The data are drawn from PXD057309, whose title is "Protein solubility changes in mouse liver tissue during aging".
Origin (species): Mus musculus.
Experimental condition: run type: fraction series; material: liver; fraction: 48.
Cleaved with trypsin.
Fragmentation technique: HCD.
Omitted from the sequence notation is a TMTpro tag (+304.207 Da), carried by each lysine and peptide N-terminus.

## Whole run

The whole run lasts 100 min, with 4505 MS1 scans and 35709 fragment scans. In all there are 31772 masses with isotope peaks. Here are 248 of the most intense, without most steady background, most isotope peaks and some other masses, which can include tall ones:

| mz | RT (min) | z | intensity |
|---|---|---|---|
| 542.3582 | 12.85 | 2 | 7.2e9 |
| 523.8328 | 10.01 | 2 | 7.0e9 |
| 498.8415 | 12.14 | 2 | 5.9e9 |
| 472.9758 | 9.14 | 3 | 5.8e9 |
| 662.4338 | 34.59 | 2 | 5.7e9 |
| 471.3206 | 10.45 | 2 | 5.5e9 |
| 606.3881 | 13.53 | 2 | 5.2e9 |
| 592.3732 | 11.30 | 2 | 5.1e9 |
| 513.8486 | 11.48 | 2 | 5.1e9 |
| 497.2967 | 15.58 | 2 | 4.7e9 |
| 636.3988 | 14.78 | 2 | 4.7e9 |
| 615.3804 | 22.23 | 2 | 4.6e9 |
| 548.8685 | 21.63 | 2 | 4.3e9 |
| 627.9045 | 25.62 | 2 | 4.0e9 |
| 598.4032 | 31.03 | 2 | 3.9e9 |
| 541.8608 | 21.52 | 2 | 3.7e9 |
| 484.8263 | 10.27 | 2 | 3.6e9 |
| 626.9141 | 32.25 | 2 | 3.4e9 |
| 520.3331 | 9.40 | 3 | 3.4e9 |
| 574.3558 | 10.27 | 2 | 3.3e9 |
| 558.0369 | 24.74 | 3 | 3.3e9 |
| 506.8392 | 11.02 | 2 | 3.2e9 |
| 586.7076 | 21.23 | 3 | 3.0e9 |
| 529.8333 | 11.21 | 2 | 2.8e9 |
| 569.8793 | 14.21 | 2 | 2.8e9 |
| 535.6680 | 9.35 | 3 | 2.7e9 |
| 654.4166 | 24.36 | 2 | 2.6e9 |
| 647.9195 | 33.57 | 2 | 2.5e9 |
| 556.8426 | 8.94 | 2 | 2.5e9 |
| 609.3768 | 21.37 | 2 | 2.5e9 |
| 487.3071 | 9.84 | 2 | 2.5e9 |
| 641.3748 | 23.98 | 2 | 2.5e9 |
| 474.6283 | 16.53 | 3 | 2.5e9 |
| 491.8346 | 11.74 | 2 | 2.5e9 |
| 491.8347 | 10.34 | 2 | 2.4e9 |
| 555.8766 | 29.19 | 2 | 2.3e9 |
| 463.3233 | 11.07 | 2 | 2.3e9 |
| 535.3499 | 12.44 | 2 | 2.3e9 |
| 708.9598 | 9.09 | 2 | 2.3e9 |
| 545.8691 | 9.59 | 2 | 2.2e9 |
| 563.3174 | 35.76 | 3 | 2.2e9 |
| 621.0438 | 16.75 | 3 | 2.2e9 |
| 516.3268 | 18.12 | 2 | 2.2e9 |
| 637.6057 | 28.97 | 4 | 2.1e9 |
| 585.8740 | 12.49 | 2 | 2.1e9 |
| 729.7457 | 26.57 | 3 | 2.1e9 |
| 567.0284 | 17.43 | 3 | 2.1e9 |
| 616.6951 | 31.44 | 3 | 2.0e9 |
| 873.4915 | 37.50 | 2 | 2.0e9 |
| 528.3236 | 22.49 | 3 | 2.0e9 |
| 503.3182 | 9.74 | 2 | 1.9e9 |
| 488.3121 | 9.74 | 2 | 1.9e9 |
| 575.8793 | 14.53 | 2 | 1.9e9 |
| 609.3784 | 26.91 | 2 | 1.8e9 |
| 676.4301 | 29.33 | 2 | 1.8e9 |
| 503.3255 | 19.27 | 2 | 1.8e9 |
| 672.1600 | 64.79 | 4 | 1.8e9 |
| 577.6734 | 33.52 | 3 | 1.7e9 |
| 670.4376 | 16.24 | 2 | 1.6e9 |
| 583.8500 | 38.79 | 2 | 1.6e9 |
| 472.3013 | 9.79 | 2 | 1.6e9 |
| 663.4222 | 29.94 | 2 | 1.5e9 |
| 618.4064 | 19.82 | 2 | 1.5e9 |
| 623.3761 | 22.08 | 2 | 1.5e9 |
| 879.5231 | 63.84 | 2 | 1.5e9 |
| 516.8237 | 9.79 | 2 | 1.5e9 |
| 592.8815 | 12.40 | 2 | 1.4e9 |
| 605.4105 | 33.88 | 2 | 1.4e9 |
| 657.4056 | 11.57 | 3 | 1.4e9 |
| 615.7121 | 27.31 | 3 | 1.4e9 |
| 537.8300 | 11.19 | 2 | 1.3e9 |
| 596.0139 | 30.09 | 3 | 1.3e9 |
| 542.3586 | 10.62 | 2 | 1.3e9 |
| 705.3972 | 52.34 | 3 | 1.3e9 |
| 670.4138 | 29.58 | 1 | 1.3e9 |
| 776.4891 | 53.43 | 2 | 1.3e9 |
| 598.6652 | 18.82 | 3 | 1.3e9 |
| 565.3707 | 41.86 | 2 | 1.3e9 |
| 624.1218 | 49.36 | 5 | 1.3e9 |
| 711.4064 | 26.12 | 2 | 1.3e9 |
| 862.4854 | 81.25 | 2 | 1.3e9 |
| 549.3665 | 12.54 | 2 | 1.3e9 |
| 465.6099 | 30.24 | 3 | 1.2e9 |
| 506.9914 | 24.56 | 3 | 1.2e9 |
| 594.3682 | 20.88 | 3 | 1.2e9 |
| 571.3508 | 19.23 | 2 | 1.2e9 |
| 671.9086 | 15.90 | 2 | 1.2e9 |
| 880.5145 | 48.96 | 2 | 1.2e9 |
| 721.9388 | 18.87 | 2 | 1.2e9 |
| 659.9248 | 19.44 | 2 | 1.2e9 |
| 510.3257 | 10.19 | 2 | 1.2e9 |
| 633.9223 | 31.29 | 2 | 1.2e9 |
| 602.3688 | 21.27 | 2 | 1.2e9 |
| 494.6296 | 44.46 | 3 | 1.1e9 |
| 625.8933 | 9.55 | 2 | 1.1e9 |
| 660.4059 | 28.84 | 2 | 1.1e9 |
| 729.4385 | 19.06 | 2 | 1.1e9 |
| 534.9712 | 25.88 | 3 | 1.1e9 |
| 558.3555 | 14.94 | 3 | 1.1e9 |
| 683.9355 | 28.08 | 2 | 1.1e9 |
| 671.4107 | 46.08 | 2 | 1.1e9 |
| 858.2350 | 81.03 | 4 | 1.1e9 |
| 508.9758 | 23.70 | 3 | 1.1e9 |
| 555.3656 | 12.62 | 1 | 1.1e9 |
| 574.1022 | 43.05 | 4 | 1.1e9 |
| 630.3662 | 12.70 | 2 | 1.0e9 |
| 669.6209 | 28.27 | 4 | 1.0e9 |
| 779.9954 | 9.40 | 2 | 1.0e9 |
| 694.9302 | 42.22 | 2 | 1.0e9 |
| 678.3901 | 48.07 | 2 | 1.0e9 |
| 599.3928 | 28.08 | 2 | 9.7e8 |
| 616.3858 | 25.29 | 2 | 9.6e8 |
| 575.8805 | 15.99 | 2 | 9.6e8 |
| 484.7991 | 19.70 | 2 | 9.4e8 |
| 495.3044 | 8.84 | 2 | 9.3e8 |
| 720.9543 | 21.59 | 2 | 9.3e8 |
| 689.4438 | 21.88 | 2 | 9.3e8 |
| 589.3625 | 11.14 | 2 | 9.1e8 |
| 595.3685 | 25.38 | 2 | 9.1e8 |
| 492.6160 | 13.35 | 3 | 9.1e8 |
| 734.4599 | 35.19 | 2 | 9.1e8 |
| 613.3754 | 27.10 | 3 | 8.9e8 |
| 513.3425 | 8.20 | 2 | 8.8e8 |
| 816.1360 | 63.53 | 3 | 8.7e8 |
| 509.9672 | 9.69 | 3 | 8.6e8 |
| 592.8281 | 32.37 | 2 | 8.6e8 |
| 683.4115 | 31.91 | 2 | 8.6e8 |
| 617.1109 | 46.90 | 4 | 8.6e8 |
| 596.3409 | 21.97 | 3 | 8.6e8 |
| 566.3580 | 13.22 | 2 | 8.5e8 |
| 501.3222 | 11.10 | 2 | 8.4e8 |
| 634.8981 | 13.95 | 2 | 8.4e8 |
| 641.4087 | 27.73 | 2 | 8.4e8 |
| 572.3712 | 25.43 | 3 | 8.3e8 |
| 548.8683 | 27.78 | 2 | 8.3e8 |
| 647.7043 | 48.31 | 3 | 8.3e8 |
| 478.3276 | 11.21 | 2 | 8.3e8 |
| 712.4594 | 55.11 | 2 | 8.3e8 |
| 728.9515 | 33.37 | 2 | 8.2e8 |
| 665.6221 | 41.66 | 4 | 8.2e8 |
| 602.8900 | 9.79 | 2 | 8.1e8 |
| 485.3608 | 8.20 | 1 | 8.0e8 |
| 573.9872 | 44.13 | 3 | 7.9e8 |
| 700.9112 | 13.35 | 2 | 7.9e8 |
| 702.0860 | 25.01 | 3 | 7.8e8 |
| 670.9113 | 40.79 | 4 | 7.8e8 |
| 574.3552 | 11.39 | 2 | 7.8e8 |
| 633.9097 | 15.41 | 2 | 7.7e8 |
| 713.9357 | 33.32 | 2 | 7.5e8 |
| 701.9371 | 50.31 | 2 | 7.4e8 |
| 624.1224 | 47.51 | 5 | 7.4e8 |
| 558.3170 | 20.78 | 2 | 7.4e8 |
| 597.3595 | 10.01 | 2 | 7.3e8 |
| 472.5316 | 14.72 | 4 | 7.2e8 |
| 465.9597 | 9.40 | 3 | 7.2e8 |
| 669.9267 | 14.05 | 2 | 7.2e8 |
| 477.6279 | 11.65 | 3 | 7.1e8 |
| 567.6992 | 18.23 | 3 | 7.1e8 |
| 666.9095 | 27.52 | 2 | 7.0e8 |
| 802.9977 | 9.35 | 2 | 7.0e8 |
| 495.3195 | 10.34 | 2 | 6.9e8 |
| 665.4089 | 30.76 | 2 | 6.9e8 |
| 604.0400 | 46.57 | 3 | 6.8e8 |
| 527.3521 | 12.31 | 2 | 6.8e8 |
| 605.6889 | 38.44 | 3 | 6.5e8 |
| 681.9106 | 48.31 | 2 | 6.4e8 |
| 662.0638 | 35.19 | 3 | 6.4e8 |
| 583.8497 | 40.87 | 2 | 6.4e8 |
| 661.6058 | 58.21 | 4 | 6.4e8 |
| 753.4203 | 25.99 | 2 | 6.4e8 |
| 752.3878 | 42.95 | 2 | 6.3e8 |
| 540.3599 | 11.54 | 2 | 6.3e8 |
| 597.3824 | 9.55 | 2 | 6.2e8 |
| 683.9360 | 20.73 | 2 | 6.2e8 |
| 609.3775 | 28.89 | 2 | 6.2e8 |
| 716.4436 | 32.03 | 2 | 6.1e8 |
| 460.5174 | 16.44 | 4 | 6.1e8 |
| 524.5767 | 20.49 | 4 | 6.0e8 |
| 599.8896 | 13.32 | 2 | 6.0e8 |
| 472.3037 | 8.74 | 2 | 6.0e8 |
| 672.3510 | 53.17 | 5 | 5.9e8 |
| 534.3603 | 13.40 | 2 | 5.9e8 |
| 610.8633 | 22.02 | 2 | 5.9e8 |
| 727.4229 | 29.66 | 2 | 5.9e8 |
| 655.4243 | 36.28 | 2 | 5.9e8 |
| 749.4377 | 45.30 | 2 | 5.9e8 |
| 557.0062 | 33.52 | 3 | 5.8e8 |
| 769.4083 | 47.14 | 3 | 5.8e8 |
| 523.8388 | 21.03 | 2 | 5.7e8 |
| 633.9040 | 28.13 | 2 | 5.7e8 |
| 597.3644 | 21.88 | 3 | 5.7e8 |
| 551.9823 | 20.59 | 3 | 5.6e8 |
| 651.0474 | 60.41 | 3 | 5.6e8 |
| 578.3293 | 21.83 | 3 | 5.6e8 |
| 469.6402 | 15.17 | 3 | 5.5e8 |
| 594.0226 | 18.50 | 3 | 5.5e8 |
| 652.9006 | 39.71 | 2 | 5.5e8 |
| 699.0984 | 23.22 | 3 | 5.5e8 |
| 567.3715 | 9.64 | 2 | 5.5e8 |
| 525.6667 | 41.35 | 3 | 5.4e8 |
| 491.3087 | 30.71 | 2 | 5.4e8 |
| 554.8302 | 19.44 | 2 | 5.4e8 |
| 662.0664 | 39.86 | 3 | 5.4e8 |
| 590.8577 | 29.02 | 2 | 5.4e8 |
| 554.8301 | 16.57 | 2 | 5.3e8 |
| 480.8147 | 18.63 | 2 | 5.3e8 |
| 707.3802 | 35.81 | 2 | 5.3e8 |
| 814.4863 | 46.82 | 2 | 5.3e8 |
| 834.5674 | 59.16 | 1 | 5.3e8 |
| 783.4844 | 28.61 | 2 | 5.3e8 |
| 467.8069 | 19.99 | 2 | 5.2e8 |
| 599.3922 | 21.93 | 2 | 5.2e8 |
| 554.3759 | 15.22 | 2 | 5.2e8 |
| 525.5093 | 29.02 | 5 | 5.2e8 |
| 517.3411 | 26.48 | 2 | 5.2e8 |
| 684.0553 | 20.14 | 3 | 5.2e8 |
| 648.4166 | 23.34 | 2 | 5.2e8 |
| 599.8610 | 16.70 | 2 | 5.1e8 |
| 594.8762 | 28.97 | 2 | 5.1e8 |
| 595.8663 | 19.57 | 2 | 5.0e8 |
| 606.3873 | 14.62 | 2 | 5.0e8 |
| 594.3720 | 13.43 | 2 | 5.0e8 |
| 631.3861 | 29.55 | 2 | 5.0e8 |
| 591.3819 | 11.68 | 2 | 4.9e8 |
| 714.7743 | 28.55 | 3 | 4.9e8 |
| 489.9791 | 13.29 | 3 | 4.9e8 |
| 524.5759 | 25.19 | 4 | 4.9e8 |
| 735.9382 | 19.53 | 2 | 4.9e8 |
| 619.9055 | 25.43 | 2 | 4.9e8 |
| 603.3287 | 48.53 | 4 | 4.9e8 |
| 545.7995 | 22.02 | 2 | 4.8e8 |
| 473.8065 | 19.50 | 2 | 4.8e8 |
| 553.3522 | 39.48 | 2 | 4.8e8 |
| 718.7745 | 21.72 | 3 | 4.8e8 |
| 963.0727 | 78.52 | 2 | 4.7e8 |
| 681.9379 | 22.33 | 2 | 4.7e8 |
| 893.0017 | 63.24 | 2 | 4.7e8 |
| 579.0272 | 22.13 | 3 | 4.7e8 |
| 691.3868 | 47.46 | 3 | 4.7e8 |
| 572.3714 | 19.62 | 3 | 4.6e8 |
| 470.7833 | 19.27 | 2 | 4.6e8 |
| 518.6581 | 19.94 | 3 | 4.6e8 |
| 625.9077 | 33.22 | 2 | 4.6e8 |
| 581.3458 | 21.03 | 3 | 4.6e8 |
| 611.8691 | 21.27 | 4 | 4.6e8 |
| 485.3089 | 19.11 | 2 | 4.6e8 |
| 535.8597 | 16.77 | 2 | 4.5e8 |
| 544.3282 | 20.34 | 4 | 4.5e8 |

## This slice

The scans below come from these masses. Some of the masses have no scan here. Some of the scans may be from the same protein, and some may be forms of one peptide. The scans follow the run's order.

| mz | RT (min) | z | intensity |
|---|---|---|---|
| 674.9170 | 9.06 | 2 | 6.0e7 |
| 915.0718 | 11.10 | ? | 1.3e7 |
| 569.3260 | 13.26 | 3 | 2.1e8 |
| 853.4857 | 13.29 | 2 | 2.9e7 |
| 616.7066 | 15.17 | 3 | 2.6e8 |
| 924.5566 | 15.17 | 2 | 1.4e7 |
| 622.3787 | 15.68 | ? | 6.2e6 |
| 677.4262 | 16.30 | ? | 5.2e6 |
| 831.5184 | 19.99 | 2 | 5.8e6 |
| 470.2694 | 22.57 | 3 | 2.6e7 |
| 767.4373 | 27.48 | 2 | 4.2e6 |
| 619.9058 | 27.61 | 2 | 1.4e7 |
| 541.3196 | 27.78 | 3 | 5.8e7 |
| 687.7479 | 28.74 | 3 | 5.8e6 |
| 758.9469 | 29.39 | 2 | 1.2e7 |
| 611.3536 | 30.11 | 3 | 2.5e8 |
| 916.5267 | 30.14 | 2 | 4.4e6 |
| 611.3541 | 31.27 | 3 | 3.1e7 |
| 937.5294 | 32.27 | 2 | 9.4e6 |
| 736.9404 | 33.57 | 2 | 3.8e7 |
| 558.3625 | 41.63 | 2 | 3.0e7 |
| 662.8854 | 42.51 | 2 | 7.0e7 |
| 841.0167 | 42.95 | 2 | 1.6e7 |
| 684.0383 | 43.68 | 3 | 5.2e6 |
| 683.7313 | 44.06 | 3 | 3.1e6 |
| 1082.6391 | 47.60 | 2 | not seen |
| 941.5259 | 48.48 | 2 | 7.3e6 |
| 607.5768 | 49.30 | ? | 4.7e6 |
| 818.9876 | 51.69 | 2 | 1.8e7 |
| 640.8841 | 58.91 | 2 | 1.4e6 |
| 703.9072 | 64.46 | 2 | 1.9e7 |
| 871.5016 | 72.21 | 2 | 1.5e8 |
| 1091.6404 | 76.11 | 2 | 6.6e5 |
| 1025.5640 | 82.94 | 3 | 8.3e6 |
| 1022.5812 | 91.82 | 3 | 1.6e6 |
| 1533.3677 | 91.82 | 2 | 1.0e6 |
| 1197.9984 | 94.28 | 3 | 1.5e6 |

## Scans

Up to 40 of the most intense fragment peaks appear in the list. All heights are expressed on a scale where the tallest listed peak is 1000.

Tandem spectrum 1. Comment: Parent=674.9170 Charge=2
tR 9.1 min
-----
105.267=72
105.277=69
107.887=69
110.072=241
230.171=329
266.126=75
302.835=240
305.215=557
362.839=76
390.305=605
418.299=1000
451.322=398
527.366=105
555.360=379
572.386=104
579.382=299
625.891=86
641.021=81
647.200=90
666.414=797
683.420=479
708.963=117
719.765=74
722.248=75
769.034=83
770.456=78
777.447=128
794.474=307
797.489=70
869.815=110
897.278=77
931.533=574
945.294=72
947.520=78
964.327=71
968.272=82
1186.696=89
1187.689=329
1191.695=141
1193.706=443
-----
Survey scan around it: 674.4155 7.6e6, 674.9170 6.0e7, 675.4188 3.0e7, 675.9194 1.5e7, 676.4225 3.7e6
Interpreted peaks: imm. H 110.072; internal-HQ 266.126; whole tag 305.215; a1 390.305; b1 418.299; y1 451.322; a2 527.366; b2 555.360; y3 579.382; y4 666.414; b3 683.420; b4 770.456; y5-NH3 777.447; y5 794.474; y6 931.533
Top hit: IHQSGAK [99%]
From: T-complex protein 1 subunit eta (Cct7, P80313)

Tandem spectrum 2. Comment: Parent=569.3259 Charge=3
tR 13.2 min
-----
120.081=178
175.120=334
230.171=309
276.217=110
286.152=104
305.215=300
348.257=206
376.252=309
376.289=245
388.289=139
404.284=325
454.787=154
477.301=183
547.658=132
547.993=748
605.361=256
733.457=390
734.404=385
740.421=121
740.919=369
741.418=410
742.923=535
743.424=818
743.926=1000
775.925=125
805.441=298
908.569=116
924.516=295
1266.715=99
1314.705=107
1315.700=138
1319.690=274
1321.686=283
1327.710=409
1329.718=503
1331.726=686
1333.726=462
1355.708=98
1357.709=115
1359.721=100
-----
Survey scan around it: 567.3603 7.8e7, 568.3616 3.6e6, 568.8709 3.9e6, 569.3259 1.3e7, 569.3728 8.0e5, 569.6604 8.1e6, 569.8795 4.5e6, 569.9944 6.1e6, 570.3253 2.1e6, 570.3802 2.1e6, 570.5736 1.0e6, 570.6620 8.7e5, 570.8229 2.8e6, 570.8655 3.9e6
Interpreted peaks: imm. F 120.081; y1 175.120; whole tag 305.215; a1 348.257; b1 376.252; b2 477.301; precursor-CH4SO+++ 547.993; b3 605.361; b4 734.404; b5 805.441; y5-CH4SO 908.569; y8-CH4SO 1266.715
Top hit: ATQEAFM(+15.99)KR [99%]
From: Fructose-bisphosphate aldolase B (Aldob, Q91Y97)

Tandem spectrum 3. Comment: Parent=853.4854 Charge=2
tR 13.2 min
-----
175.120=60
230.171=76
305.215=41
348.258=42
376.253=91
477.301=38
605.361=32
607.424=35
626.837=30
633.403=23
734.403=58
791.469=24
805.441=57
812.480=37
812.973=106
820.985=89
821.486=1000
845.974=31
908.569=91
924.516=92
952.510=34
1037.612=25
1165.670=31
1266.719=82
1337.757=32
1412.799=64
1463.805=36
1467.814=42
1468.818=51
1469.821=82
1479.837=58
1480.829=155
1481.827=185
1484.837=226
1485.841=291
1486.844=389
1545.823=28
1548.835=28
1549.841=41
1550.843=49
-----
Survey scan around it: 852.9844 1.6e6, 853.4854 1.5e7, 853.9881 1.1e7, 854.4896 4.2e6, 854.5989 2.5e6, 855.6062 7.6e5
The same neutral mass as scan 2, at another charge and at about the same time. The peaks in common include that scan's b1, b2, b3, b4, b5 and y1.
Interpreted peaks: y1 175.120; whole tag 305.215; a1 348.258; b1 376.253; b2 477.301; b3 605.361; y2 607.424; b4 734.403; b5 805.441; precursor-CH4SO++ 821.486; y5-CH4SO 908.569; a6 924.516; b6 952.510; y6-CH4SO 1037.612; y7-CH4SO 1165.670; y8-CH4SO 1266.719
Top hit: ATQEAFM(+15.99)KR [90%]
From: Fructose-bisphosphate aldolase B (Aldob, Q91Y97)

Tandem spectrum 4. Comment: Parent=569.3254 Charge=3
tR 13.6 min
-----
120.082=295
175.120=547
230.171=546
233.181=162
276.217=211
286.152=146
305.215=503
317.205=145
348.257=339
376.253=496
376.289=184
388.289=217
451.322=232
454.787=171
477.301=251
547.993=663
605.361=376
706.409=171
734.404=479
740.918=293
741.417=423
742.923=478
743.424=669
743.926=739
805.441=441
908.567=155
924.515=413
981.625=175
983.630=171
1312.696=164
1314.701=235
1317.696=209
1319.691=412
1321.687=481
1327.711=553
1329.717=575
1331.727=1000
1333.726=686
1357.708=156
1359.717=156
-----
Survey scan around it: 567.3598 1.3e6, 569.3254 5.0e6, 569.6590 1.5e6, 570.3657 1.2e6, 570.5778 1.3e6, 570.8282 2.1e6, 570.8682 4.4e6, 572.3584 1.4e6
Same precursor as scan 2 and at about the same time. Shared peaks include that scan's b1, b2, b3, b4, b5 and y1.
Interpreted peaks: imm. F 120.082; y1 175.120; whole tag 305.215; a1 348.257; b1 376.253; b2 477.301; precursor-CH4SO+++ 547.993; b3 605.361; a4 706.409; b4 734.404; b5 805.441; y5-CH4SO 908.567; y8-H2O 1312.696
Top hit: ATQEAFM(+15.99)KR [99%]
From: Fructose-bisphosphate aldolase B (Aldob, Q91Y97)

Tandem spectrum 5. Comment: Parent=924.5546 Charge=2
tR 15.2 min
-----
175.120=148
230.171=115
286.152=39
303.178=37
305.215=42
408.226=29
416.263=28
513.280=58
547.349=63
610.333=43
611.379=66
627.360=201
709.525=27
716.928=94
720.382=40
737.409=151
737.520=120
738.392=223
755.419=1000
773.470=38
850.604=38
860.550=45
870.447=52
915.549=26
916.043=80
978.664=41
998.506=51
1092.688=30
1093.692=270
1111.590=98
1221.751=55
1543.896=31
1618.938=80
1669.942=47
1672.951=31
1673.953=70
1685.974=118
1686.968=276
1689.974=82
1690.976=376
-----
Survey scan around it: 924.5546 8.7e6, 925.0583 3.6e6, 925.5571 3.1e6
Interpreted peaks: y1 175.120; y2-NH3 286.152; y2 303.178; whole tag 305.215; y3 416.263; y4-NH3 513.280; y5-NH3 610.333; b5++ 611.379; y5 627.360; a1 709.525; b7++ 716.928; b1 737.520; y6-NH3 738.392; y6 755.419; b8++ 773.470; b2 850.604; y7 870.447; precursor-H2O++ 915.549; precursor-NH3++ 916.043; b3 978.664; y8 998.506; b4 1093.692; y9 1111.590; b5 1221.751
Top hit: KLQDQPNIQR [99%]
From: Pregnancy zone protein (Pzp, Q61838)

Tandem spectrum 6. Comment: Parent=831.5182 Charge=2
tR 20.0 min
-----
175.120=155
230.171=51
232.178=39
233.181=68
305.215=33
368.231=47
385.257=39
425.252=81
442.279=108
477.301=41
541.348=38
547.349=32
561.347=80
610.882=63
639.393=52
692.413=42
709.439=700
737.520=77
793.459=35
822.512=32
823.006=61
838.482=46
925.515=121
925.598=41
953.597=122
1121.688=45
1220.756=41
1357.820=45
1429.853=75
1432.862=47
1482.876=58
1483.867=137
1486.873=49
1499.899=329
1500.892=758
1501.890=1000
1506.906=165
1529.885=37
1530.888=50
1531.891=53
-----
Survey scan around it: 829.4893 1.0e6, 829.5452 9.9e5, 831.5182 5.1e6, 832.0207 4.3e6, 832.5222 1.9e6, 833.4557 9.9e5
Interpreted peaks: y1 175.120; whole tag 305.215; y3-NH3 368.231; y3 385.257; y4-NH3 425.252; y4 442.279; y5 541.348; b5++ 561.347; b6++ 610.882; b7++ 639.393; y7-NH3 692.413; y7 709.439; b1 737.520; precursor-H2O++ 822.512; precursor-NH3++ 823.006; y8 838.482; y9 925.515; a3 925.598; b3 953.597; b5 1121.688; b6 1220.756
Top hit: KSEPAVGPLR [99%]
From: Sorbin and SH3 domain-containing protein 2 (Sorbs2, Q3UTJ2)

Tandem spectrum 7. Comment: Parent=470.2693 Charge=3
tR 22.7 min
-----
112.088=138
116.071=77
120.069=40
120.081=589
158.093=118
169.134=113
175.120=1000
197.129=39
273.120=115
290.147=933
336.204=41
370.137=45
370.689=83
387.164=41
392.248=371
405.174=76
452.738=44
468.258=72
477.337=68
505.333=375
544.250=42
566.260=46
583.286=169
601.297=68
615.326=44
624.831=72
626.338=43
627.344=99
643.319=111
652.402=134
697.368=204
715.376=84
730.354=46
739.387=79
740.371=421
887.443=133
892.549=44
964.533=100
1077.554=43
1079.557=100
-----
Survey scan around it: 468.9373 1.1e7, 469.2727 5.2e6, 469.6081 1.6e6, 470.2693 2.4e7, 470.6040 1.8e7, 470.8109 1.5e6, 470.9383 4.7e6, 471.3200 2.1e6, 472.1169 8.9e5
Interpreted peaks: imm. R-NH3 112.088; imm. F 120.081; y1-NH3 158.093; internal-PV-CO 169.134; y1 175.120; internal-PV 197.129; y2-NH3 273.120; y2 290.147; y6-NH3++ 370.689; y3-H2O 387.164; b1 392.248; y3 405.174; y7++ 452.738; internal-PVRD 468.258; a2 477.337; b2 505.333; y4-NH3 544.250; internal-PVRDD 583.286; y5-NH3 643.319; b3 652.402; y6-H2O 739.387; y6-NH3 740.371; y7-NH3 887.443
Top hit: SLFPVRDDR [99%]
From: Kinesin family member 13B (Kif13b, A0A286YCV9)

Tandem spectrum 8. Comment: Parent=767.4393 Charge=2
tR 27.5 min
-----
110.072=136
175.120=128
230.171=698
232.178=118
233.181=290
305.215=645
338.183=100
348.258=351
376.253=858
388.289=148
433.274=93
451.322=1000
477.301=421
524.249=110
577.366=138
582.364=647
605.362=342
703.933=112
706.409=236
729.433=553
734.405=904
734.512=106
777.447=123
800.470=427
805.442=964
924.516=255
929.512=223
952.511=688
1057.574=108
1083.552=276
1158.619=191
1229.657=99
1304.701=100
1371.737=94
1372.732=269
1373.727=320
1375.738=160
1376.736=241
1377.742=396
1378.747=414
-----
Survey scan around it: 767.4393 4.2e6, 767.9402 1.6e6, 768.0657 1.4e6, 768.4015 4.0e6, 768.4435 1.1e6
Against scan 4, this peptide measures about 172.09 Da lighter. Recurring here: that scan's b1, b2, b3, b4 and b5.
Interpreted peaks: whole tag 305.215; a1 348.258; b1 376.253; y1 451.322; b2 477.301; a3 577.366; y2 582.364; b3 605.362; a4 706.409; y3 729.433; b4 734.405; a5 777.447; y4 800.470; b5 805.442; a6 924.516; y5 929.512; b6 952.511; y6 1057.574; b7 1083.552; y7 1158.619
Top hit: ATQEAFMK [99%]
From: Fructose-bisphosphate aldolase B (Aldob, Q91Y97)

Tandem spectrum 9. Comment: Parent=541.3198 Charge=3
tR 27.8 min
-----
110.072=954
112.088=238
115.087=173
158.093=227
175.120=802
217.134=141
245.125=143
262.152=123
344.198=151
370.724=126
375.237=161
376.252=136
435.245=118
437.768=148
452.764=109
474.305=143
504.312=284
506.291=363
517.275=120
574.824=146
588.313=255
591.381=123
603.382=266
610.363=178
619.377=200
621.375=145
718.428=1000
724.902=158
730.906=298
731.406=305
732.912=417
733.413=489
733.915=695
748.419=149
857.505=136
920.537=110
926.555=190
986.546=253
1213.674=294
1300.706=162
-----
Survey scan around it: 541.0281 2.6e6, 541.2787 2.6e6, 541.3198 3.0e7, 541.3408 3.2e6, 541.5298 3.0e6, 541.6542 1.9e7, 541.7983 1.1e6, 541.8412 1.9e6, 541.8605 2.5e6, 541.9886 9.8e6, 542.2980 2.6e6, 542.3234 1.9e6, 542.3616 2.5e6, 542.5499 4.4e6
Interpreted peaks: imm. R-NH3 112.088; y1-NH3 158.093; y1 175.120; y2-NH3 245.125; y2 262.152; internal-PFV 344.198; y3 375.237; y7++ 437.768; b6++ 452.764; y4 474.305; b3 506.291; b8++ 574.824; a4 591.381; b4 619.377; y5 621.375; y6 718.428; b5 748.419; y7-NH3 857.505; y8-NH3 986.546; y11-NH3 1213.674
Top hit: SGGIERPFVLSR [99%]
From: Neutral alpha-glucosidase AB (Ganab, Q8BHN3)

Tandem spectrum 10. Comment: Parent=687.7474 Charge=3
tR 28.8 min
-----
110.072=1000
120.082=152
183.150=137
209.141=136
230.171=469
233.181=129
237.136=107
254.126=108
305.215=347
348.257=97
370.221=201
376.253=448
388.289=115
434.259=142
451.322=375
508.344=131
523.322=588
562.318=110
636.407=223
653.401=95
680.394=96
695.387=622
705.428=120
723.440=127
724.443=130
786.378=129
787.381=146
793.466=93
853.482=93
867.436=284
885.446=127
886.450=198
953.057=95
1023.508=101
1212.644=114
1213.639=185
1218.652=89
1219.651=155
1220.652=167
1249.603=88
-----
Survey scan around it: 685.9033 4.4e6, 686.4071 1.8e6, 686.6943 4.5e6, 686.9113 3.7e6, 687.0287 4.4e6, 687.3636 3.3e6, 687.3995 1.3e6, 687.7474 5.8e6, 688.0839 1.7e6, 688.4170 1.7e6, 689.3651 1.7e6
Interpreted peaks: whole tag 305.215; b1 434.259; y1 451.322; b2 562.318; y3 653.401; y5 853.482
Top hit: EQLTKAEAMK [90%]
From: Kinesin family member 13B (Kif13b, A0A286YCV9)

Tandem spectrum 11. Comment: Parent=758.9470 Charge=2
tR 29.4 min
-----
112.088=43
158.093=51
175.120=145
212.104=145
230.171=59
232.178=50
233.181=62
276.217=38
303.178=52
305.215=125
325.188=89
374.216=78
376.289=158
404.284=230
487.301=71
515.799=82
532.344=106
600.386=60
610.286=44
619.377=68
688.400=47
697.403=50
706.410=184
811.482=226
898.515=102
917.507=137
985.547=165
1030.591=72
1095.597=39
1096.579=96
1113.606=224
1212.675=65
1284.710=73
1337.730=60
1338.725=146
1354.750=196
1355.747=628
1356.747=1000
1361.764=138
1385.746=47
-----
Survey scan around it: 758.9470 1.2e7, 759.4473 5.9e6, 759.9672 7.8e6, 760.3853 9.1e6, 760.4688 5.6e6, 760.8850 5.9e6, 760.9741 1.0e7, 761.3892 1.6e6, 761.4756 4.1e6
Interpreted peaks: imm. R-NH3 112.088; y1-NH3 158.093; y1 175.120; internal-PN 212.104; y3 303.178; whole tag 305.215; internal-PNL 325.188; y4 374.216; a1 376.289; b1 404.284; y5 487.301; b2 532.344; y6 600.386; b3 619.377; b4-H2O 688.400; y7-NH3 697.403; b4 706.410; y8 811.482; y9 898.515; b6 917.507; y10 985.547; b7 1030.591; y11-H2O 1095.597; y11-NH3 1096.579; y11 1113.606
Top hit: VQSSPNLLAAGR [99%]
From: Sorbin and SH3 domain-containing protein 2 (Sorbs2, Q3UTJ2)

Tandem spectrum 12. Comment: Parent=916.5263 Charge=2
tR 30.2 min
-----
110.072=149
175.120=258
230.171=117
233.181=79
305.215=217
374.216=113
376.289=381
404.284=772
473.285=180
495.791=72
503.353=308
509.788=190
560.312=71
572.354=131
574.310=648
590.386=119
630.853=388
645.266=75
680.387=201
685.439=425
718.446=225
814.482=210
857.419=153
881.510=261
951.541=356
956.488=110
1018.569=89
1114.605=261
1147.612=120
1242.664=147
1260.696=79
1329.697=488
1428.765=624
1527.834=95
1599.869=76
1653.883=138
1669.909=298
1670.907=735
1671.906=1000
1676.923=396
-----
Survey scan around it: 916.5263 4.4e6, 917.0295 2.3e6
Interpreted peaks: imm. H 110.072; y1 175.120; whole tag 305.215; y3 374.216; a1 376.289; b1 404.284; y4 473.285; b2 503.353; b6++ 509.788; y5 572.354; b7++ 574.310; b3 590.386; b8++ 630.853; b9++ 680.387; y6 685.439; b4 718.446; y7 814.482; b5 881.510; y8 951.541; b6 1018.569; y9 1114.605; b7 1147.612; y10 1242.664; b8 1260.696; y11 1329.697; y12 1428.765
Top hit: VVSQYHELVVQAR [99%]
From: MICOS complex subunit Mic60 (Immt, Q8CAQ8)

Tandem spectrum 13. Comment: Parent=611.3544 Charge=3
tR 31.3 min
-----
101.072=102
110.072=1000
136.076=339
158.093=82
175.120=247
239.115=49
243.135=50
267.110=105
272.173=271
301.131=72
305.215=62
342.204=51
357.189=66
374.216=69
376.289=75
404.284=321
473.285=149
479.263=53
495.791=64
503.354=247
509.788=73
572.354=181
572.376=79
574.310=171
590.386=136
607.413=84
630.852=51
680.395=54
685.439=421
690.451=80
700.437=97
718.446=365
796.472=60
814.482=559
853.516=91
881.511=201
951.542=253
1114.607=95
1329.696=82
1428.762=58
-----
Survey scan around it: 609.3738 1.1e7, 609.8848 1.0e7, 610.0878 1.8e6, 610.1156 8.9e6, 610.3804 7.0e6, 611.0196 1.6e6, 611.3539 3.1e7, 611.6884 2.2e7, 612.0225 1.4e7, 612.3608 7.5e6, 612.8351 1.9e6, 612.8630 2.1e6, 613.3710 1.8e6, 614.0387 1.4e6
The same neutral mass as scan 12, in a different charge state. Shared peaks include that scan's y4, y5, y6, y7, y8, y9, y11 and y12.
Interpreted peaks: imm. Q 101.072; imm. H 110.072; imm. Y 136.076; y1-NH3 158.093; y1 175.120; internal-HE-CO 239.115; internal-EL 243.135; internal-HE 267.110; internal-YH 301.131; whole tag 305.215; internal-ELV 342.204; y3-NH3 357.189; y3 374.216; a1 376.289; b1 404.284; y4 473.285; internal-HELV 479.263; b2 503.354; b6++ 509.788; y5 572.354; b3-H2O 572.376; b7++ 574.310; b3 590.386; b8++ 630.852; y6 685.439; a4 690.451; b4-H2O 700.437; b4 718.446; y7-H2O 796.472; y7 814.482; a5 853.516; b5 881.511; y8 951.542; y9 1114.607; y11 1329.696; y12 1428.762
Top hit: VVSQYHELVVQAR [99%]
From: MICOS complex subunit Mic60 (Immt, Q8CAQ8)

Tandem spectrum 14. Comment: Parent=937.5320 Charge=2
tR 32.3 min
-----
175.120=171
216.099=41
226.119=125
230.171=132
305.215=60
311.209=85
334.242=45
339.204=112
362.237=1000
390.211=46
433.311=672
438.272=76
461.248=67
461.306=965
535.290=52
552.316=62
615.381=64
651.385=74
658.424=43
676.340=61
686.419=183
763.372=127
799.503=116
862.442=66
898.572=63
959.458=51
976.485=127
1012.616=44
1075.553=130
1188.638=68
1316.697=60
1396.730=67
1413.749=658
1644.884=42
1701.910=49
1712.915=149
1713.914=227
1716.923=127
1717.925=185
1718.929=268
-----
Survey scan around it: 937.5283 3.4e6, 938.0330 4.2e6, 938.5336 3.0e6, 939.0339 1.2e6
Interpreted peaks: y1 175.120; internal-SQ 216.099; internal-PGA 226.119; whole tag 305.215; a1 334.242; internal-PGAI 339.204; b1 362.237; y3 390.211; a2 433.311; internal-PGAIV 438.272; y4 461.248; b2 461.306; internal-PGAIVN 552.316; b4 615.381; a5 658.424; y6 676.340; b5 686.419; y7 763.372; b6 799.503; y8 862.442; b7 898.572; y9-NH3 959.458; y9 976.485; b8 1012.616; y10 1075.553; y11 1188.638; y13 1316.697; y14-NH3 1396.730; y14 1413.749
Top hit: GVPGAIVNVSSQASQR [99%]
From: L-xylulose reductase (Dcxr, Q91X52)

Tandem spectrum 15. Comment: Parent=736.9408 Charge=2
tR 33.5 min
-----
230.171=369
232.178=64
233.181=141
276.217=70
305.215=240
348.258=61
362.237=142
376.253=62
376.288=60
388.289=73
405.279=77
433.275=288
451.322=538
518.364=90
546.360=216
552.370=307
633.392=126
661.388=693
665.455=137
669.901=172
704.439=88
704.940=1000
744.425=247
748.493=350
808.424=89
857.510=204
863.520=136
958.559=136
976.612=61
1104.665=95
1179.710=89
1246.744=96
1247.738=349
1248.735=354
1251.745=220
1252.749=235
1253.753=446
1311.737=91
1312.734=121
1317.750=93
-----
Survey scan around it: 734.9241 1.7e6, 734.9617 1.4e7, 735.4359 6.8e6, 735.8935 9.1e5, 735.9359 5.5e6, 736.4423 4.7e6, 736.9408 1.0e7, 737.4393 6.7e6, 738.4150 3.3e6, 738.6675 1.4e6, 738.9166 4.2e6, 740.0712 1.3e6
Interpreted peaks: whole tag 305.215; b1 362.237; a2 405.279; b2 433.275; y1 451.322; a3 518.364; b3 546.360; y2 552.370; a4 633.392; b4 661.388; y3 665.455; precursor-CH4SO++ 704.940; b5-CH4SO 744.425; y4-CH4SO 748.493; b5 808.424; b6-CH4SO 857.510; y5-CH4SO 863.520; b7-CH4SO 958.559
Top hit: GALDM(+15.99)LTK [99%]
From: L-xylulose reductase (Dcxr, Q91X52)

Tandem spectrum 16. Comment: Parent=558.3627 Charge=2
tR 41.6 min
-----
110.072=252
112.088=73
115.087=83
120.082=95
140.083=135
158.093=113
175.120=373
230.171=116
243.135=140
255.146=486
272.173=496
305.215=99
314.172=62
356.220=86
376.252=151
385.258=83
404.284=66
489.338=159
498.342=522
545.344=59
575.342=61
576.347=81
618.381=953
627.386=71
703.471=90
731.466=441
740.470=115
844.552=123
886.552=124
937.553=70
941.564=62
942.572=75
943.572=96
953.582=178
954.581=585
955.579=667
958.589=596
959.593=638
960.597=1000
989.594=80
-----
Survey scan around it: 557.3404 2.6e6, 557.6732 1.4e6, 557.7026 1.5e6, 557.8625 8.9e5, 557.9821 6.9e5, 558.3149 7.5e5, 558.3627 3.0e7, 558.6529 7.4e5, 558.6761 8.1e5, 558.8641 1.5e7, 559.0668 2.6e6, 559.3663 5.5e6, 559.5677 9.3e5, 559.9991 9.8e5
Interpreted peaks: imm. R-NH3 112.088; y1-NH3 158.093; y1 175.120; internal-LE 243.135; y2-NH3 255.146; y2 272.173; whole tag 305.215; internal-LEI 356.220; b1 376.252; y3 385.258; b2 489.338; y4 498.342; b3 618.381; y5 627.386; a4 703.471; b4 731.466; y6 740.470; b5 844.552
Top hit: ALEIIPR [99%]
From: T-complex protein 1 subunit eta (Cct7, P80313)

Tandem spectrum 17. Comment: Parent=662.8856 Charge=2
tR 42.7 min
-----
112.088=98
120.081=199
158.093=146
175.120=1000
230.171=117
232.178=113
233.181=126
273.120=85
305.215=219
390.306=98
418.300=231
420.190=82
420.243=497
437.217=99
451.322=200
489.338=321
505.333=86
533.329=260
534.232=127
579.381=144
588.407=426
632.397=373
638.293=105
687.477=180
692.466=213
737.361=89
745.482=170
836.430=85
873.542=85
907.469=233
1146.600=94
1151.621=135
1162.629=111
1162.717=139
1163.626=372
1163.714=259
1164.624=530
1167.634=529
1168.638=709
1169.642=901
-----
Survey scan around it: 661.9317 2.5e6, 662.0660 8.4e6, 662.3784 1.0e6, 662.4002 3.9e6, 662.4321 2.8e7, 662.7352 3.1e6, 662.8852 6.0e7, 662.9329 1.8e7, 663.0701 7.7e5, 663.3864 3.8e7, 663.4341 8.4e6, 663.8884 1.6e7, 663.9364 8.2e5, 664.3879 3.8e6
Interpreted peaks: imm. R-NH3 112.088; imm. F 120.081; y1-NH3 158.093; y1 175.120; y2-NH3 273.120; whole tag 305.215; a1 390.306; b1 418.300; y3-NH3 420.190; y3 437.217; b2 489.338; y4-NH3 534.232; b3 588.407; y5 638.293; b4 687.477; y6 737.361; y7 836.430; y8 907.469
Top hit: LAVVSNFDR [99%]
From: Haloacid dehalogenase-like hydrolase domain-containing protein 3 (Hdhd3, Q9CYW4)

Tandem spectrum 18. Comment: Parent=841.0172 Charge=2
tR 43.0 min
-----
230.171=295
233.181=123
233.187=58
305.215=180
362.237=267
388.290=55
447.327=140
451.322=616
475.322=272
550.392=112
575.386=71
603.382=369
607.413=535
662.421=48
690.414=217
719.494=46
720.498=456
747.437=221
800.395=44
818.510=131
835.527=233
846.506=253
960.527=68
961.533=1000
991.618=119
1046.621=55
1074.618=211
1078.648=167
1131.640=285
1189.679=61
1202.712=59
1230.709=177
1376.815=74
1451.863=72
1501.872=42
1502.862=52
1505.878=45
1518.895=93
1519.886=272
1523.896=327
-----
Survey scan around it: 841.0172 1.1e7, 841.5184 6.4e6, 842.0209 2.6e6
Interpreted peaks: whole tag 305.215; b1 362.237; a2 447.327; y1 451.322; b2 475.322; y2 550.392; a3 575.386; b3 603.382; y3 607.413; a4 662.421; b4 690.414; y4 720.498; b5 747.437; a6 818.510; y5 835.527; b6 846.506; b7 961.533; y7 991.618; a8 1046.621; b8 1074.618; y8 1078.648; b9 1131.640; y9-NH3 1189.679; a10 1202.712; b10 1230.709
Top hit: GLQSGVDIGVK [99%]
From: Calponin-2 (Cnn2, Q08093)

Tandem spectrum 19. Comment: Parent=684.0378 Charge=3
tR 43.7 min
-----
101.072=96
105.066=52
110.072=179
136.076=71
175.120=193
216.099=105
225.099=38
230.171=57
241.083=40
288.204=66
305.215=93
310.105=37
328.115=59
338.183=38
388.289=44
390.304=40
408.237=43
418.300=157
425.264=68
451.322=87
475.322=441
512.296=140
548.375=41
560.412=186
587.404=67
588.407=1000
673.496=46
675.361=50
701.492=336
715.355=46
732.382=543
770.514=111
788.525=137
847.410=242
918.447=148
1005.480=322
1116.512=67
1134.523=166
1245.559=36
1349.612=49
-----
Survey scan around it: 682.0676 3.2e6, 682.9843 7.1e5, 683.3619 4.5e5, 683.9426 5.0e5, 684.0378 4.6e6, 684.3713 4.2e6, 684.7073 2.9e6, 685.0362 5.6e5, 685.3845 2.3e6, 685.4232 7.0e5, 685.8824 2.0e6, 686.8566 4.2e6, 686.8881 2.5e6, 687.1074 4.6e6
Interpreted peaks: imm. Q 101.072; imm. H 110.072; imm. Y 136.076; y1 175.120; internal-SQ 216.099; internal-SH 225.099; y2 288.204; whole tag 305.215; y5++ 338.183; a1 390.304; y3-NH3 408.237; b1 418.300; y3 425.264; b2 475.322; y4 512.296; a3 560.412; b3 588.407; a4 673.496; y5 675.361; b4 701.492; y6-NH3 715.355; y6 732.382; b5-H2O 770.514; b5 788.525; y7 847.410; y8 918.447; y9 1005.480; y10-H2O 1116.512; y10 1134.523; y11-NH3 1245.559; y12 1349.612
Top hit: LGLLSQESADGYSHLR [99%]
From: Ankycorbin (Rai14, Q9EP71)

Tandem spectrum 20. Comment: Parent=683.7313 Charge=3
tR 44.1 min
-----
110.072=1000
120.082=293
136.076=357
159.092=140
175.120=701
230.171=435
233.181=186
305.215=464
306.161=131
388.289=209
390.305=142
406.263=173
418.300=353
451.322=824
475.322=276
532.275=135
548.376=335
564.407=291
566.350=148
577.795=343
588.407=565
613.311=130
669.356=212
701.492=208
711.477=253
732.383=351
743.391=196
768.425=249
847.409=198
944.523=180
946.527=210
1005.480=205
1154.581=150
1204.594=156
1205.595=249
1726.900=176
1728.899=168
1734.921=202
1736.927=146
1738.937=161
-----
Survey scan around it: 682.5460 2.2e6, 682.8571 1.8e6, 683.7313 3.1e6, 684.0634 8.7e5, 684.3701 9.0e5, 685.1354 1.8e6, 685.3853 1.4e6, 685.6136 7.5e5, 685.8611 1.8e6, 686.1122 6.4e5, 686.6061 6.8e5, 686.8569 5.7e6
Interpreted peaks: imm. F 120.082; imm. Y 136.076; whole tag 305.215; y1 451.322; y2 564.407; b7++ 577.795; b8++ 613.311; b3 669.356; y3 711.477; b10++ 743.391; b4 768.425; b7 1154.581
Top hit: NSYVRDDAIFIK [99%]
From: TNF receptor-associated factor 2 (Traf2, P39429)
Further peaks fit a co-eluting peptide: LGLLSQESADGYSHLR [z=3] - y1 175.120; b2 475.322; b3 588.407; b4 701.492; y6 732.383; y7 847.409; y9 1005.480

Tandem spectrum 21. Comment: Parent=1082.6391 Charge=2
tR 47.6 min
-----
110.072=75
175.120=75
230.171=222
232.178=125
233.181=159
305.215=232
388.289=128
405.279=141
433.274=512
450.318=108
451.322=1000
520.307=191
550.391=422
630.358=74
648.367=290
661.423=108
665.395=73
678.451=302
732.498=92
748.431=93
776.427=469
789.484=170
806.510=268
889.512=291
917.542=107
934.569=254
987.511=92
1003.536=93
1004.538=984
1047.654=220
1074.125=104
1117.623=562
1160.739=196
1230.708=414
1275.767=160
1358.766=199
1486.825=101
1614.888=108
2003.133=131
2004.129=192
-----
Interpreted peaks: whole tag 305.215; a1 405.279; b1 433.274; y1 451.322; b2 520.307; y2 550.391; b3-H2O 630.358; b3 648.367; y3-NH3 661.423; y3 678.451; a4 748.431; b4 776.427; y4-NH3 789.484; y4 806.510; b5 889.512; y5-NH3 917.542; y5 934.569; b6-NH3 987.511; b6 1004.538; y6 1047.654; precursor-NH3++ 1074.125; b7 1117.623; y7 1160.739; b8 1230.708; y8 1275.767; b9 1358.766; b10 1486.825; b11 1614.888
Top hit: QSQQLDLLQQQVK [99%]
From: Ankycorbin (Rai14, Q9EP71)

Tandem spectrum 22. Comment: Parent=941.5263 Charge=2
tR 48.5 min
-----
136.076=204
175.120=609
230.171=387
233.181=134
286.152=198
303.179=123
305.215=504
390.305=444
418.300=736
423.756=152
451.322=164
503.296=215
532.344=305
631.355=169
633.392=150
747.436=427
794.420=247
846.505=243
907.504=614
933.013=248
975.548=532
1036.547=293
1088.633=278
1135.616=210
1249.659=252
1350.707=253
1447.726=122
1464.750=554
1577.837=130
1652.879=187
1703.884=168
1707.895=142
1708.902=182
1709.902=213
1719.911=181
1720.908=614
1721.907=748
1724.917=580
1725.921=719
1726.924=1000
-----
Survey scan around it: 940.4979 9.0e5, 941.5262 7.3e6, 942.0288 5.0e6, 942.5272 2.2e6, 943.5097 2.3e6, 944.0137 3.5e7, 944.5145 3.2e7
Interpreted peaks: imm. Y 136.076; y1 175.120; y2-NH3 286.152; y2 303.179; whole tag 305.215; a1 390.305; b1 418.300; y4 503.296; b2 532.344; y5 631.355; b3 633.392; b4 747.436; y6 794.420; b5 846.505; y7 907.504; precursor-NH3++ 933.013; b6 975.548; y8 1036.547; b7 1088.633; y9 1135.616; y10 1249.659; y11 1350.707; y12-NH3 1447.726; y12 1464.750
Top hit: LNTNVELYQSLQR [99%]
From: Mitochondrial intermediate peptidase (Mipep, A6H611)

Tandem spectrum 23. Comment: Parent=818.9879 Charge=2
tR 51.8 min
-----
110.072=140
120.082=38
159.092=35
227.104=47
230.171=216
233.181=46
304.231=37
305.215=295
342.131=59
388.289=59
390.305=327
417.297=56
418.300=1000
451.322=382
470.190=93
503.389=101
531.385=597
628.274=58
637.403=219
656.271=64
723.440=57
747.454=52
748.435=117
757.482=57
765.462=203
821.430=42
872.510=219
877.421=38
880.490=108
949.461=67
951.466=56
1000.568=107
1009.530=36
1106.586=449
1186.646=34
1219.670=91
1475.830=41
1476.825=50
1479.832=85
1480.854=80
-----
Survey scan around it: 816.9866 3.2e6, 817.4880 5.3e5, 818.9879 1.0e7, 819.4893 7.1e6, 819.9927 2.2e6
Interpreted peaks: imm. W 159.092; internal-PE 227.104; whole tag 305.215; internal-PED 342.131; a1 390.305; b1 418.300; y1 451.322; internal-PEDQ 470.190; a2 503.389; b2 531.385; y2 637.403; internal-PEDQW 656.271; y3-H2O 747.454; y3-NH3 748.435; b4 757.482; y3 765.462; b5 872.510; y4 880.490; b6 1000.568; y5 1009.530; y6 1106.586; b7 1186.646; y7 1219.670
Top hit: LLPEDQWK [99%]
From: DIS3-like exonuclease 2 (Dis3l2, Q8CI75)

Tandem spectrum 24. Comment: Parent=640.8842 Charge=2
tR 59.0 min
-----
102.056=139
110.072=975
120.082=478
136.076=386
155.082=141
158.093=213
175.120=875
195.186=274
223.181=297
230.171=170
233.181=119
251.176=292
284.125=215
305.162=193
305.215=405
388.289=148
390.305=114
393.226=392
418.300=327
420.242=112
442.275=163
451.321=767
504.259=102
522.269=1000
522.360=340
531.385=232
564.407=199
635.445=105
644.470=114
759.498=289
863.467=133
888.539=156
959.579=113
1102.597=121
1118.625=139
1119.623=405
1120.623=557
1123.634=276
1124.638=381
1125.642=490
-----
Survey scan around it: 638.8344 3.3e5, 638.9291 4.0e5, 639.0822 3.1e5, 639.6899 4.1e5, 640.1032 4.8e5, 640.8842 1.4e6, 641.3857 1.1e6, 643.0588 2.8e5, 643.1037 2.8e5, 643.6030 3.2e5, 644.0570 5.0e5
Interpreted peaks: imm. E 102.056; imm. F 120.082; y1-NH3 158.093; y1 175.120; y2-NH3 305.162; whole tag 305.215; a1 390.305; y3 393.226; b1 418.300; y4-H2O 504.259; y4 522.269; b2 531.385; b3 644.470; b4 759.498; y7 863.467; b5 888.539; b6 959.579
Top hit: LILDEAFR [99%]
From: Kelch-like protein 25 (Klhl25, Q8R2P1)

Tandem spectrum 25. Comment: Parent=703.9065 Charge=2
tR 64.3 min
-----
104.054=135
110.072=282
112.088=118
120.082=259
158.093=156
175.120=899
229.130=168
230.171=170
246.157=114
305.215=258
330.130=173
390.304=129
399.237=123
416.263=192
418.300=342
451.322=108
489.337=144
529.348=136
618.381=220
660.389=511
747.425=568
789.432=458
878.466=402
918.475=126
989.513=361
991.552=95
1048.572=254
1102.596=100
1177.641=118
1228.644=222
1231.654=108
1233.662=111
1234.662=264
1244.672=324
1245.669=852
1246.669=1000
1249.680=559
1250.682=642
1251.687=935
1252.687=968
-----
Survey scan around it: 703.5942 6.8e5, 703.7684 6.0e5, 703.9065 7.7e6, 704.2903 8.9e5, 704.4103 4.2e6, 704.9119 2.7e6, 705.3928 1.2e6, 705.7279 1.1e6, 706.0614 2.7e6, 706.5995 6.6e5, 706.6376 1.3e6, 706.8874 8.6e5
Interpreted peaks: imm. M 104.054; imm. R-NH3 112.088; y1-NH3 158.093; y1 175.120; y2-NH3 229.130; y2 246.157; whole tag 305.215; internal-AEE 330.130; a1 390.304; y4-NH3 399.237; y4 416.263; b1 418.300; b2 489.337; y5 529.348; b3 618.381; y6 660.389; b4 747.425; y7 789.432; b5 878.466; y8 918.475; y9 989.513; b6 991.552; b7 1048.572
Top hit: LAEEMLGLAR [99%]
From: Vesicle transport protein USE1 (Use1, Q9CQ56)

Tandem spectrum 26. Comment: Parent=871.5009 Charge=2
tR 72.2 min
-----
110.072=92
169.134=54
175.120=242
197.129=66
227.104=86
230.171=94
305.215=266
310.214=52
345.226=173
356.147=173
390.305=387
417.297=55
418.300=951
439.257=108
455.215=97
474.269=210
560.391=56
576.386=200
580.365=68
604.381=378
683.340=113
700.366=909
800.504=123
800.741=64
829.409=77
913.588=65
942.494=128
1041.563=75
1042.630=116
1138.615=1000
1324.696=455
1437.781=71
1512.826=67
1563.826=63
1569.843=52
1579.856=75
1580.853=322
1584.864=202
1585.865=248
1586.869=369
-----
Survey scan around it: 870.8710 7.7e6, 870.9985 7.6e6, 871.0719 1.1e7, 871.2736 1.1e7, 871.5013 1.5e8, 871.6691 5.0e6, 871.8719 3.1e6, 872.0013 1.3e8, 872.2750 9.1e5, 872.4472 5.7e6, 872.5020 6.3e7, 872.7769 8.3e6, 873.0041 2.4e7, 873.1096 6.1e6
Interpreted peaks: internal-PV-CO 169.134; y1 175.120; internal-PV 197.129; internal-EP 227.104; whole tag 305.215; internal-PVL 310.214; y3 345.226; internal-EPE 356.147; a1 390.305; b1 418.300; internal-PVLE 439.257; internal-PEEV 455.215; y4 474.269; a2 576.386; b2 604.381; y6-NH3 683.340; y6 700.366; b4 800.504; y7 829.409; b5 913.588; y8 942.494; y9 1041.563; b6 1042.630; y10 1138.615; y11 1324.696
Top hit: LWPVLEPEEVAR [99%]
From: 17-beta-hydroxysteroid dehydrogenase 13 (Hsd17b13, Q8VCR2)

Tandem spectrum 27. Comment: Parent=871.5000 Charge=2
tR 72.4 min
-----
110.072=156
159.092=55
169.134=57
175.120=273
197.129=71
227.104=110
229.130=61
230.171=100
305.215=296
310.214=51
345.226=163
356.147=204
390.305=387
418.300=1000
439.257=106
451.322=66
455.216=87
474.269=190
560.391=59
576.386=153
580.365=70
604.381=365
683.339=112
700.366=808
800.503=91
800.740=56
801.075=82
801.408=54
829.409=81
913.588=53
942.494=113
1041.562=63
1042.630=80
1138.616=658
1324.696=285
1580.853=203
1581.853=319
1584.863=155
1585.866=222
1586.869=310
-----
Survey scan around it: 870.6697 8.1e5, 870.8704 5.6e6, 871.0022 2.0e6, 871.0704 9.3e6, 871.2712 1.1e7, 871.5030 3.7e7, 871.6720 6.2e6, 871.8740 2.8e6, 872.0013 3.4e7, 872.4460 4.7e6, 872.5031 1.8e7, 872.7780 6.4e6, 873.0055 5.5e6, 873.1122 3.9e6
Same precursor as scan 26 and at about the same time. The peaks in common include scan 26's y3, y4, y6, y7, y8, y9, y10 and y11.
Interpreted peaks: imm. W 159.092; internal-PV-CO 169.134; y1 175.120; internal-PV 197.129; internal-EP 227.104; y2-NH3 229.130; whole tag 305.215; internal-PVL 310.214; y3 345.226; internal-EPE 356.147; a1 390.305; b1 418.300; internal-PVLE 439.257; internal-PEEV 455.216; y4 474.269; a2 576.386; b2 604.381; y6-NH3 683.339; y6 700.366; b4 800.503; y7 829.409; b5 913.588; y8 942.494; y9 1041.562; b6 1042.630; y10 1138.616; y11 1324.696
Top hit: LWPVLEPEEVAR [99%]
From: 17-beta-hydroxysteroid dehydrogenase 13 (Hsd17b13, Q8VCR2)

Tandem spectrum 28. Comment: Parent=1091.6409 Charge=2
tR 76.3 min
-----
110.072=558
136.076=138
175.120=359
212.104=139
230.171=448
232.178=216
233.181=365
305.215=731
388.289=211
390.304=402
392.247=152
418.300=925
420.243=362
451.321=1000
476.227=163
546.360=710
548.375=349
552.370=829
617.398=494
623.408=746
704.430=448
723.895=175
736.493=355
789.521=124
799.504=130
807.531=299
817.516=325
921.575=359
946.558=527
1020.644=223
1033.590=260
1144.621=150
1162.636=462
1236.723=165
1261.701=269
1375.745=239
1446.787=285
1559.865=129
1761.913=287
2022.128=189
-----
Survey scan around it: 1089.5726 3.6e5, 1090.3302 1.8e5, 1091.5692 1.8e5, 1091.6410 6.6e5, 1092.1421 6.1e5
Interpreted peaks: whole tag 305.215; a1 390.304; b1 418.300; y1 451.321; b2 546.360; y2 552.370; b3 617.398; y3 623.408; b4 704.430; y4 736.493; y5-H2O 789.521; b5-H2O 799.504; y5 807.531; b5 817.516; y6 921.575; b6 946.558; y7 1020.644; b7 1033.590; b8-H2O 1144.621; b8 1162.636; y9 1236.723; b9 1261.701; b10 1375.745; b11 1446.787; b12 1559.865
Top hit: LQASLESEVNALATK [99%]
From: Ankycorbin (Rai14, Q9EP71)

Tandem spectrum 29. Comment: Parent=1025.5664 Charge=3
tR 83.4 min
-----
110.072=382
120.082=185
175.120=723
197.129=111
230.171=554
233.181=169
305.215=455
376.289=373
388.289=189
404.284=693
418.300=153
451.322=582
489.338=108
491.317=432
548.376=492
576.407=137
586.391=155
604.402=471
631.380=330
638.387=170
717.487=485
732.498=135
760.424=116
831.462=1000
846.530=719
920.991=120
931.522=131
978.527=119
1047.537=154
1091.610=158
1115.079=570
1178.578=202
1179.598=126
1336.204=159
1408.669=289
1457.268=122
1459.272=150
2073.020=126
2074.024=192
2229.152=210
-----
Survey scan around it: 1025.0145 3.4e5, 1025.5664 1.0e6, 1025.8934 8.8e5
Interpreted peaks: imm. F 120.082; y1 175.120; whole tag 305.215; a1 376.289; b1 404.284; b2 491.317; a3 576.407; b3-H2O 586.391; b3 604.402; y5 631.380; b4 717.487; y6 760.424; y7 831.462; b5 846.530; y13++ 920.991; y9 1047.537; y17++ 1115.079; y10 1178.578; y18++ 1179.598; y21++ 1336.204; y12 1408.669; y17 2229.152
Top hit: VSIIEPGSFKTEMTDAELTIER [99%]
From: 17-beta-hydroxysteroid dehydrogenase type 6 (Hsd17b6, Q9R092)

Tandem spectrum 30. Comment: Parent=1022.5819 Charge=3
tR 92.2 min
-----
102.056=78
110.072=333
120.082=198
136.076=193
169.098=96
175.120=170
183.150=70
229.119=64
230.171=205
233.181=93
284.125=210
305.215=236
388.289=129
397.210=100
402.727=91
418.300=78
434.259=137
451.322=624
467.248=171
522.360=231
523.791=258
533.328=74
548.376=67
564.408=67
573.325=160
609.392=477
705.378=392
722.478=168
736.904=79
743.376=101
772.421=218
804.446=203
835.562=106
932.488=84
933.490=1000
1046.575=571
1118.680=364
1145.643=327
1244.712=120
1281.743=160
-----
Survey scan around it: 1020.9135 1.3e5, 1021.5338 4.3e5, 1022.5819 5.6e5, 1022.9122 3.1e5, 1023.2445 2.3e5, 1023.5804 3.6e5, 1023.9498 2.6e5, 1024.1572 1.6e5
Interpreted peaks: imm. E 102.056; imm. Y 136.076; internal-PA 169.098; internal-VE 229.119; internal-PAD 284.125; whole tag 305.215; internal-PADL 397.210; b1 434.259; y1 451.322; y2 522.360; b2 533.328; y3 609.392; b4 705.378; y4 722.478; b5 804.446; y5 835.562; b6 933.490; b7 1046.575; y8 1118.680; b8 1145.643; b9 1244.712; y9 1281.743
Top hit: EVGDVEIVVNNAGAIYPADLLSAK [99%]
From: 17-beta-hydroxysteroid dehydrogenase 13 (Hsd17b13, Q8VCR2)

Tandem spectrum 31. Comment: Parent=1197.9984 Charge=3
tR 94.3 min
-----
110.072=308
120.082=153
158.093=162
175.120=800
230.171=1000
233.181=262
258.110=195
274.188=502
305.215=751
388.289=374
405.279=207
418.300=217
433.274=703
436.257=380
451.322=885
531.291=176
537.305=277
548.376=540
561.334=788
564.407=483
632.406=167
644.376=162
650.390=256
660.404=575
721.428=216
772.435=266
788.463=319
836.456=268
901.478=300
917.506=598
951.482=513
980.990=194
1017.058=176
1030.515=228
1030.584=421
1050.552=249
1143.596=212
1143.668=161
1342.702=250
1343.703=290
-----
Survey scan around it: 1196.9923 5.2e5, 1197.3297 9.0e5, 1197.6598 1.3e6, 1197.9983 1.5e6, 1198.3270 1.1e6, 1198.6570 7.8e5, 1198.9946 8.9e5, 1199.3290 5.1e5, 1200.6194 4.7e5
Interpreted peaks: whole tag 305.215; b1 436.257; y1 451.322; b2 537.305; y2 564.407; b3 650.390; b4 721.428; b5 836.456; b6 951.482; b7 1050.552
Top hit: MTLADDVTLDDLIMAKDDLSGADIK [90%]
From: 26S proteasome regulatory subunit 4 (Psmc1, P62192)

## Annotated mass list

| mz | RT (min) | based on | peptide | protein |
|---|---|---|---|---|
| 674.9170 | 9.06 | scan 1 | IHQSGAK | Cct7 |
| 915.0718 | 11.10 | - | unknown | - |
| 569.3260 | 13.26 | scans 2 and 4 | ATQEAFM(+15.99)KR | Aldob |
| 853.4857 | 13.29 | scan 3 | ATQEAFM(+15.99)KR | Aldob |
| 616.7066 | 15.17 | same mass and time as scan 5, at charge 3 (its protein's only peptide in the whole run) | KLQDQPNIQR | Pzp (rests on one peptide) |
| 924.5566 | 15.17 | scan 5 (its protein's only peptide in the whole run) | KLQDQPNIQR | Pzp (rests on one peptide) |
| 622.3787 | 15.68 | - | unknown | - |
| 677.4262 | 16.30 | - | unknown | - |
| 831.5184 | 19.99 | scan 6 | KSEPAVGPLR | Sorbs2 |
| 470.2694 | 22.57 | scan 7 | SLFPVRDDR | Kif13b |
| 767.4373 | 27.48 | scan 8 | ATQEAFMK | Aldob |
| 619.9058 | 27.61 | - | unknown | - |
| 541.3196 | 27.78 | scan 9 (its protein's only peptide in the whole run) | SGGIERPFVLSR | Ganab (rests on one peptide) |
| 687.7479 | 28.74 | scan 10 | EQLTKAEAMK | Kif13b |
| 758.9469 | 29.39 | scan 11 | VQSSPNLLAAGR | Sorbs2 |
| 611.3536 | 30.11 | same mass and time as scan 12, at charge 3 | VVSQYHELVVQAR | Immt |
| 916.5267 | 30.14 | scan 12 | VVSQYHELVVQAR | Immt |
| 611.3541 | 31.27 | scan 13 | VVSQYHELVVQAR | Immt |
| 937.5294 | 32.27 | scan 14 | GVPGAIVNVSSQASQR | Dcxr |
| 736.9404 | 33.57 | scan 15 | GALDM(+15.99)LTK | Dcxr |
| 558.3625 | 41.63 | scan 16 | ALEIIPR | Cct7 |
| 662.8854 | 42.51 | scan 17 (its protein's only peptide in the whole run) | LAVVSNFDR | Hdhd3 (rests on one peptide) |
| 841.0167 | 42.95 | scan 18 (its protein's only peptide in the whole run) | GLQSGVDIGVK | Cnn2 (rests on one peptide) |
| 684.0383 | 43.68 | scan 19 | LGLLSQESADGYSHLR | Rai14 |
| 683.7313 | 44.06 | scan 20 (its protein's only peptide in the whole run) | NSYVRDDAIFIK | Traf2 (rests on one peptide) |
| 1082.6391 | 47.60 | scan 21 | QSQQLDLLQQQVK | Rai14 |
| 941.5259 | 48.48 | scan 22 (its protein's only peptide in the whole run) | LNTNVELYQSLQR | Mipep (rests on one peptide) |
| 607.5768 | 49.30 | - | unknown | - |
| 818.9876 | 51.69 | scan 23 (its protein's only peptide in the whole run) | LLPEDQWK | Dis3l2 (rests on one peptide) |
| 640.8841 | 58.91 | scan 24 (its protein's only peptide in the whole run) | LILDEAFR | Klhl25 (rests on one peptide) |
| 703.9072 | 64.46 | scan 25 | LAEEMLGLAR | Use1 |
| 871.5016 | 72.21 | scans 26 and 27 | LWPVLEPEEVAR | Hsd17b13 |
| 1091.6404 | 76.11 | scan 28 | LQASLESEVNALATK | Rai14 |
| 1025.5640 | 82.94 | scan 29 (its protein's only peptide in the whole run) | VSIIEPGSFKTEMTDAELTIER | Hsd17b6 (rests on one peptide) |
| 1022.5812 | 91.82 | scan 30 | EVGDVEIVVNNAGAIYPADLLSAK | Hsd17b13 |
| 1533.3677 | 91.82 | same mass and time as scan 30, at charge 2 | EVGDVEIVVNNAGAIYPADLLSAK | Hsd17b13 |
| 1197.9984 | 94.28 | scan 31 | MTLADDVTLDDLIMAKDDLSGADIK | Psmc1 |

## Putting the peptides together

- Scans 1 and 16: 2 peptides of T-complex protein 1 subunit eta (Cct7, P80313). These scans cover residues 281-287 and 441-447 of its 544 residues.
- Scans 2, 3, 4 and 8: 2 peptides of Fructose-bisphosphate aldolase B (Aldob, Q91Y97). These scans cover residues 323-331 of its 364 residues.
- Scans 6 and 11: 2 peptides of Sorbin and SH3 domain-containing protein 2 (Sorbs2, Q3UTJ2). These scans cover residues 25-36 and 338-347 of its 1180 residues.
- Scans 7 and 10: 2 peptides of Kinesin family member 13B (Kif13b, A0A286YCV9). These scans cover residues 380-389 and 1467-1475 of its 1847 residues.
- Scans 14 and 15: 2 peptides of L-xylulose reductase (Dcxr, Q91X52). These scans cover residues 126-141 and 154-161 of its 244 residues.
- Scans 19, 21 and 28: 3 peptides of Ankycorbin (Rai14, Q9EP71). These scans cover residues 509-524, 791-805 and 913-925 of its 979 residues.
- Scans 26, 27 and 30: 2 peptides of 17-beta-hydroxysteroid dehydrogenase 13 (Hsd17b13, Q8VCR2). These scans cover residues 110-133 and 233-244 of its 304 residues.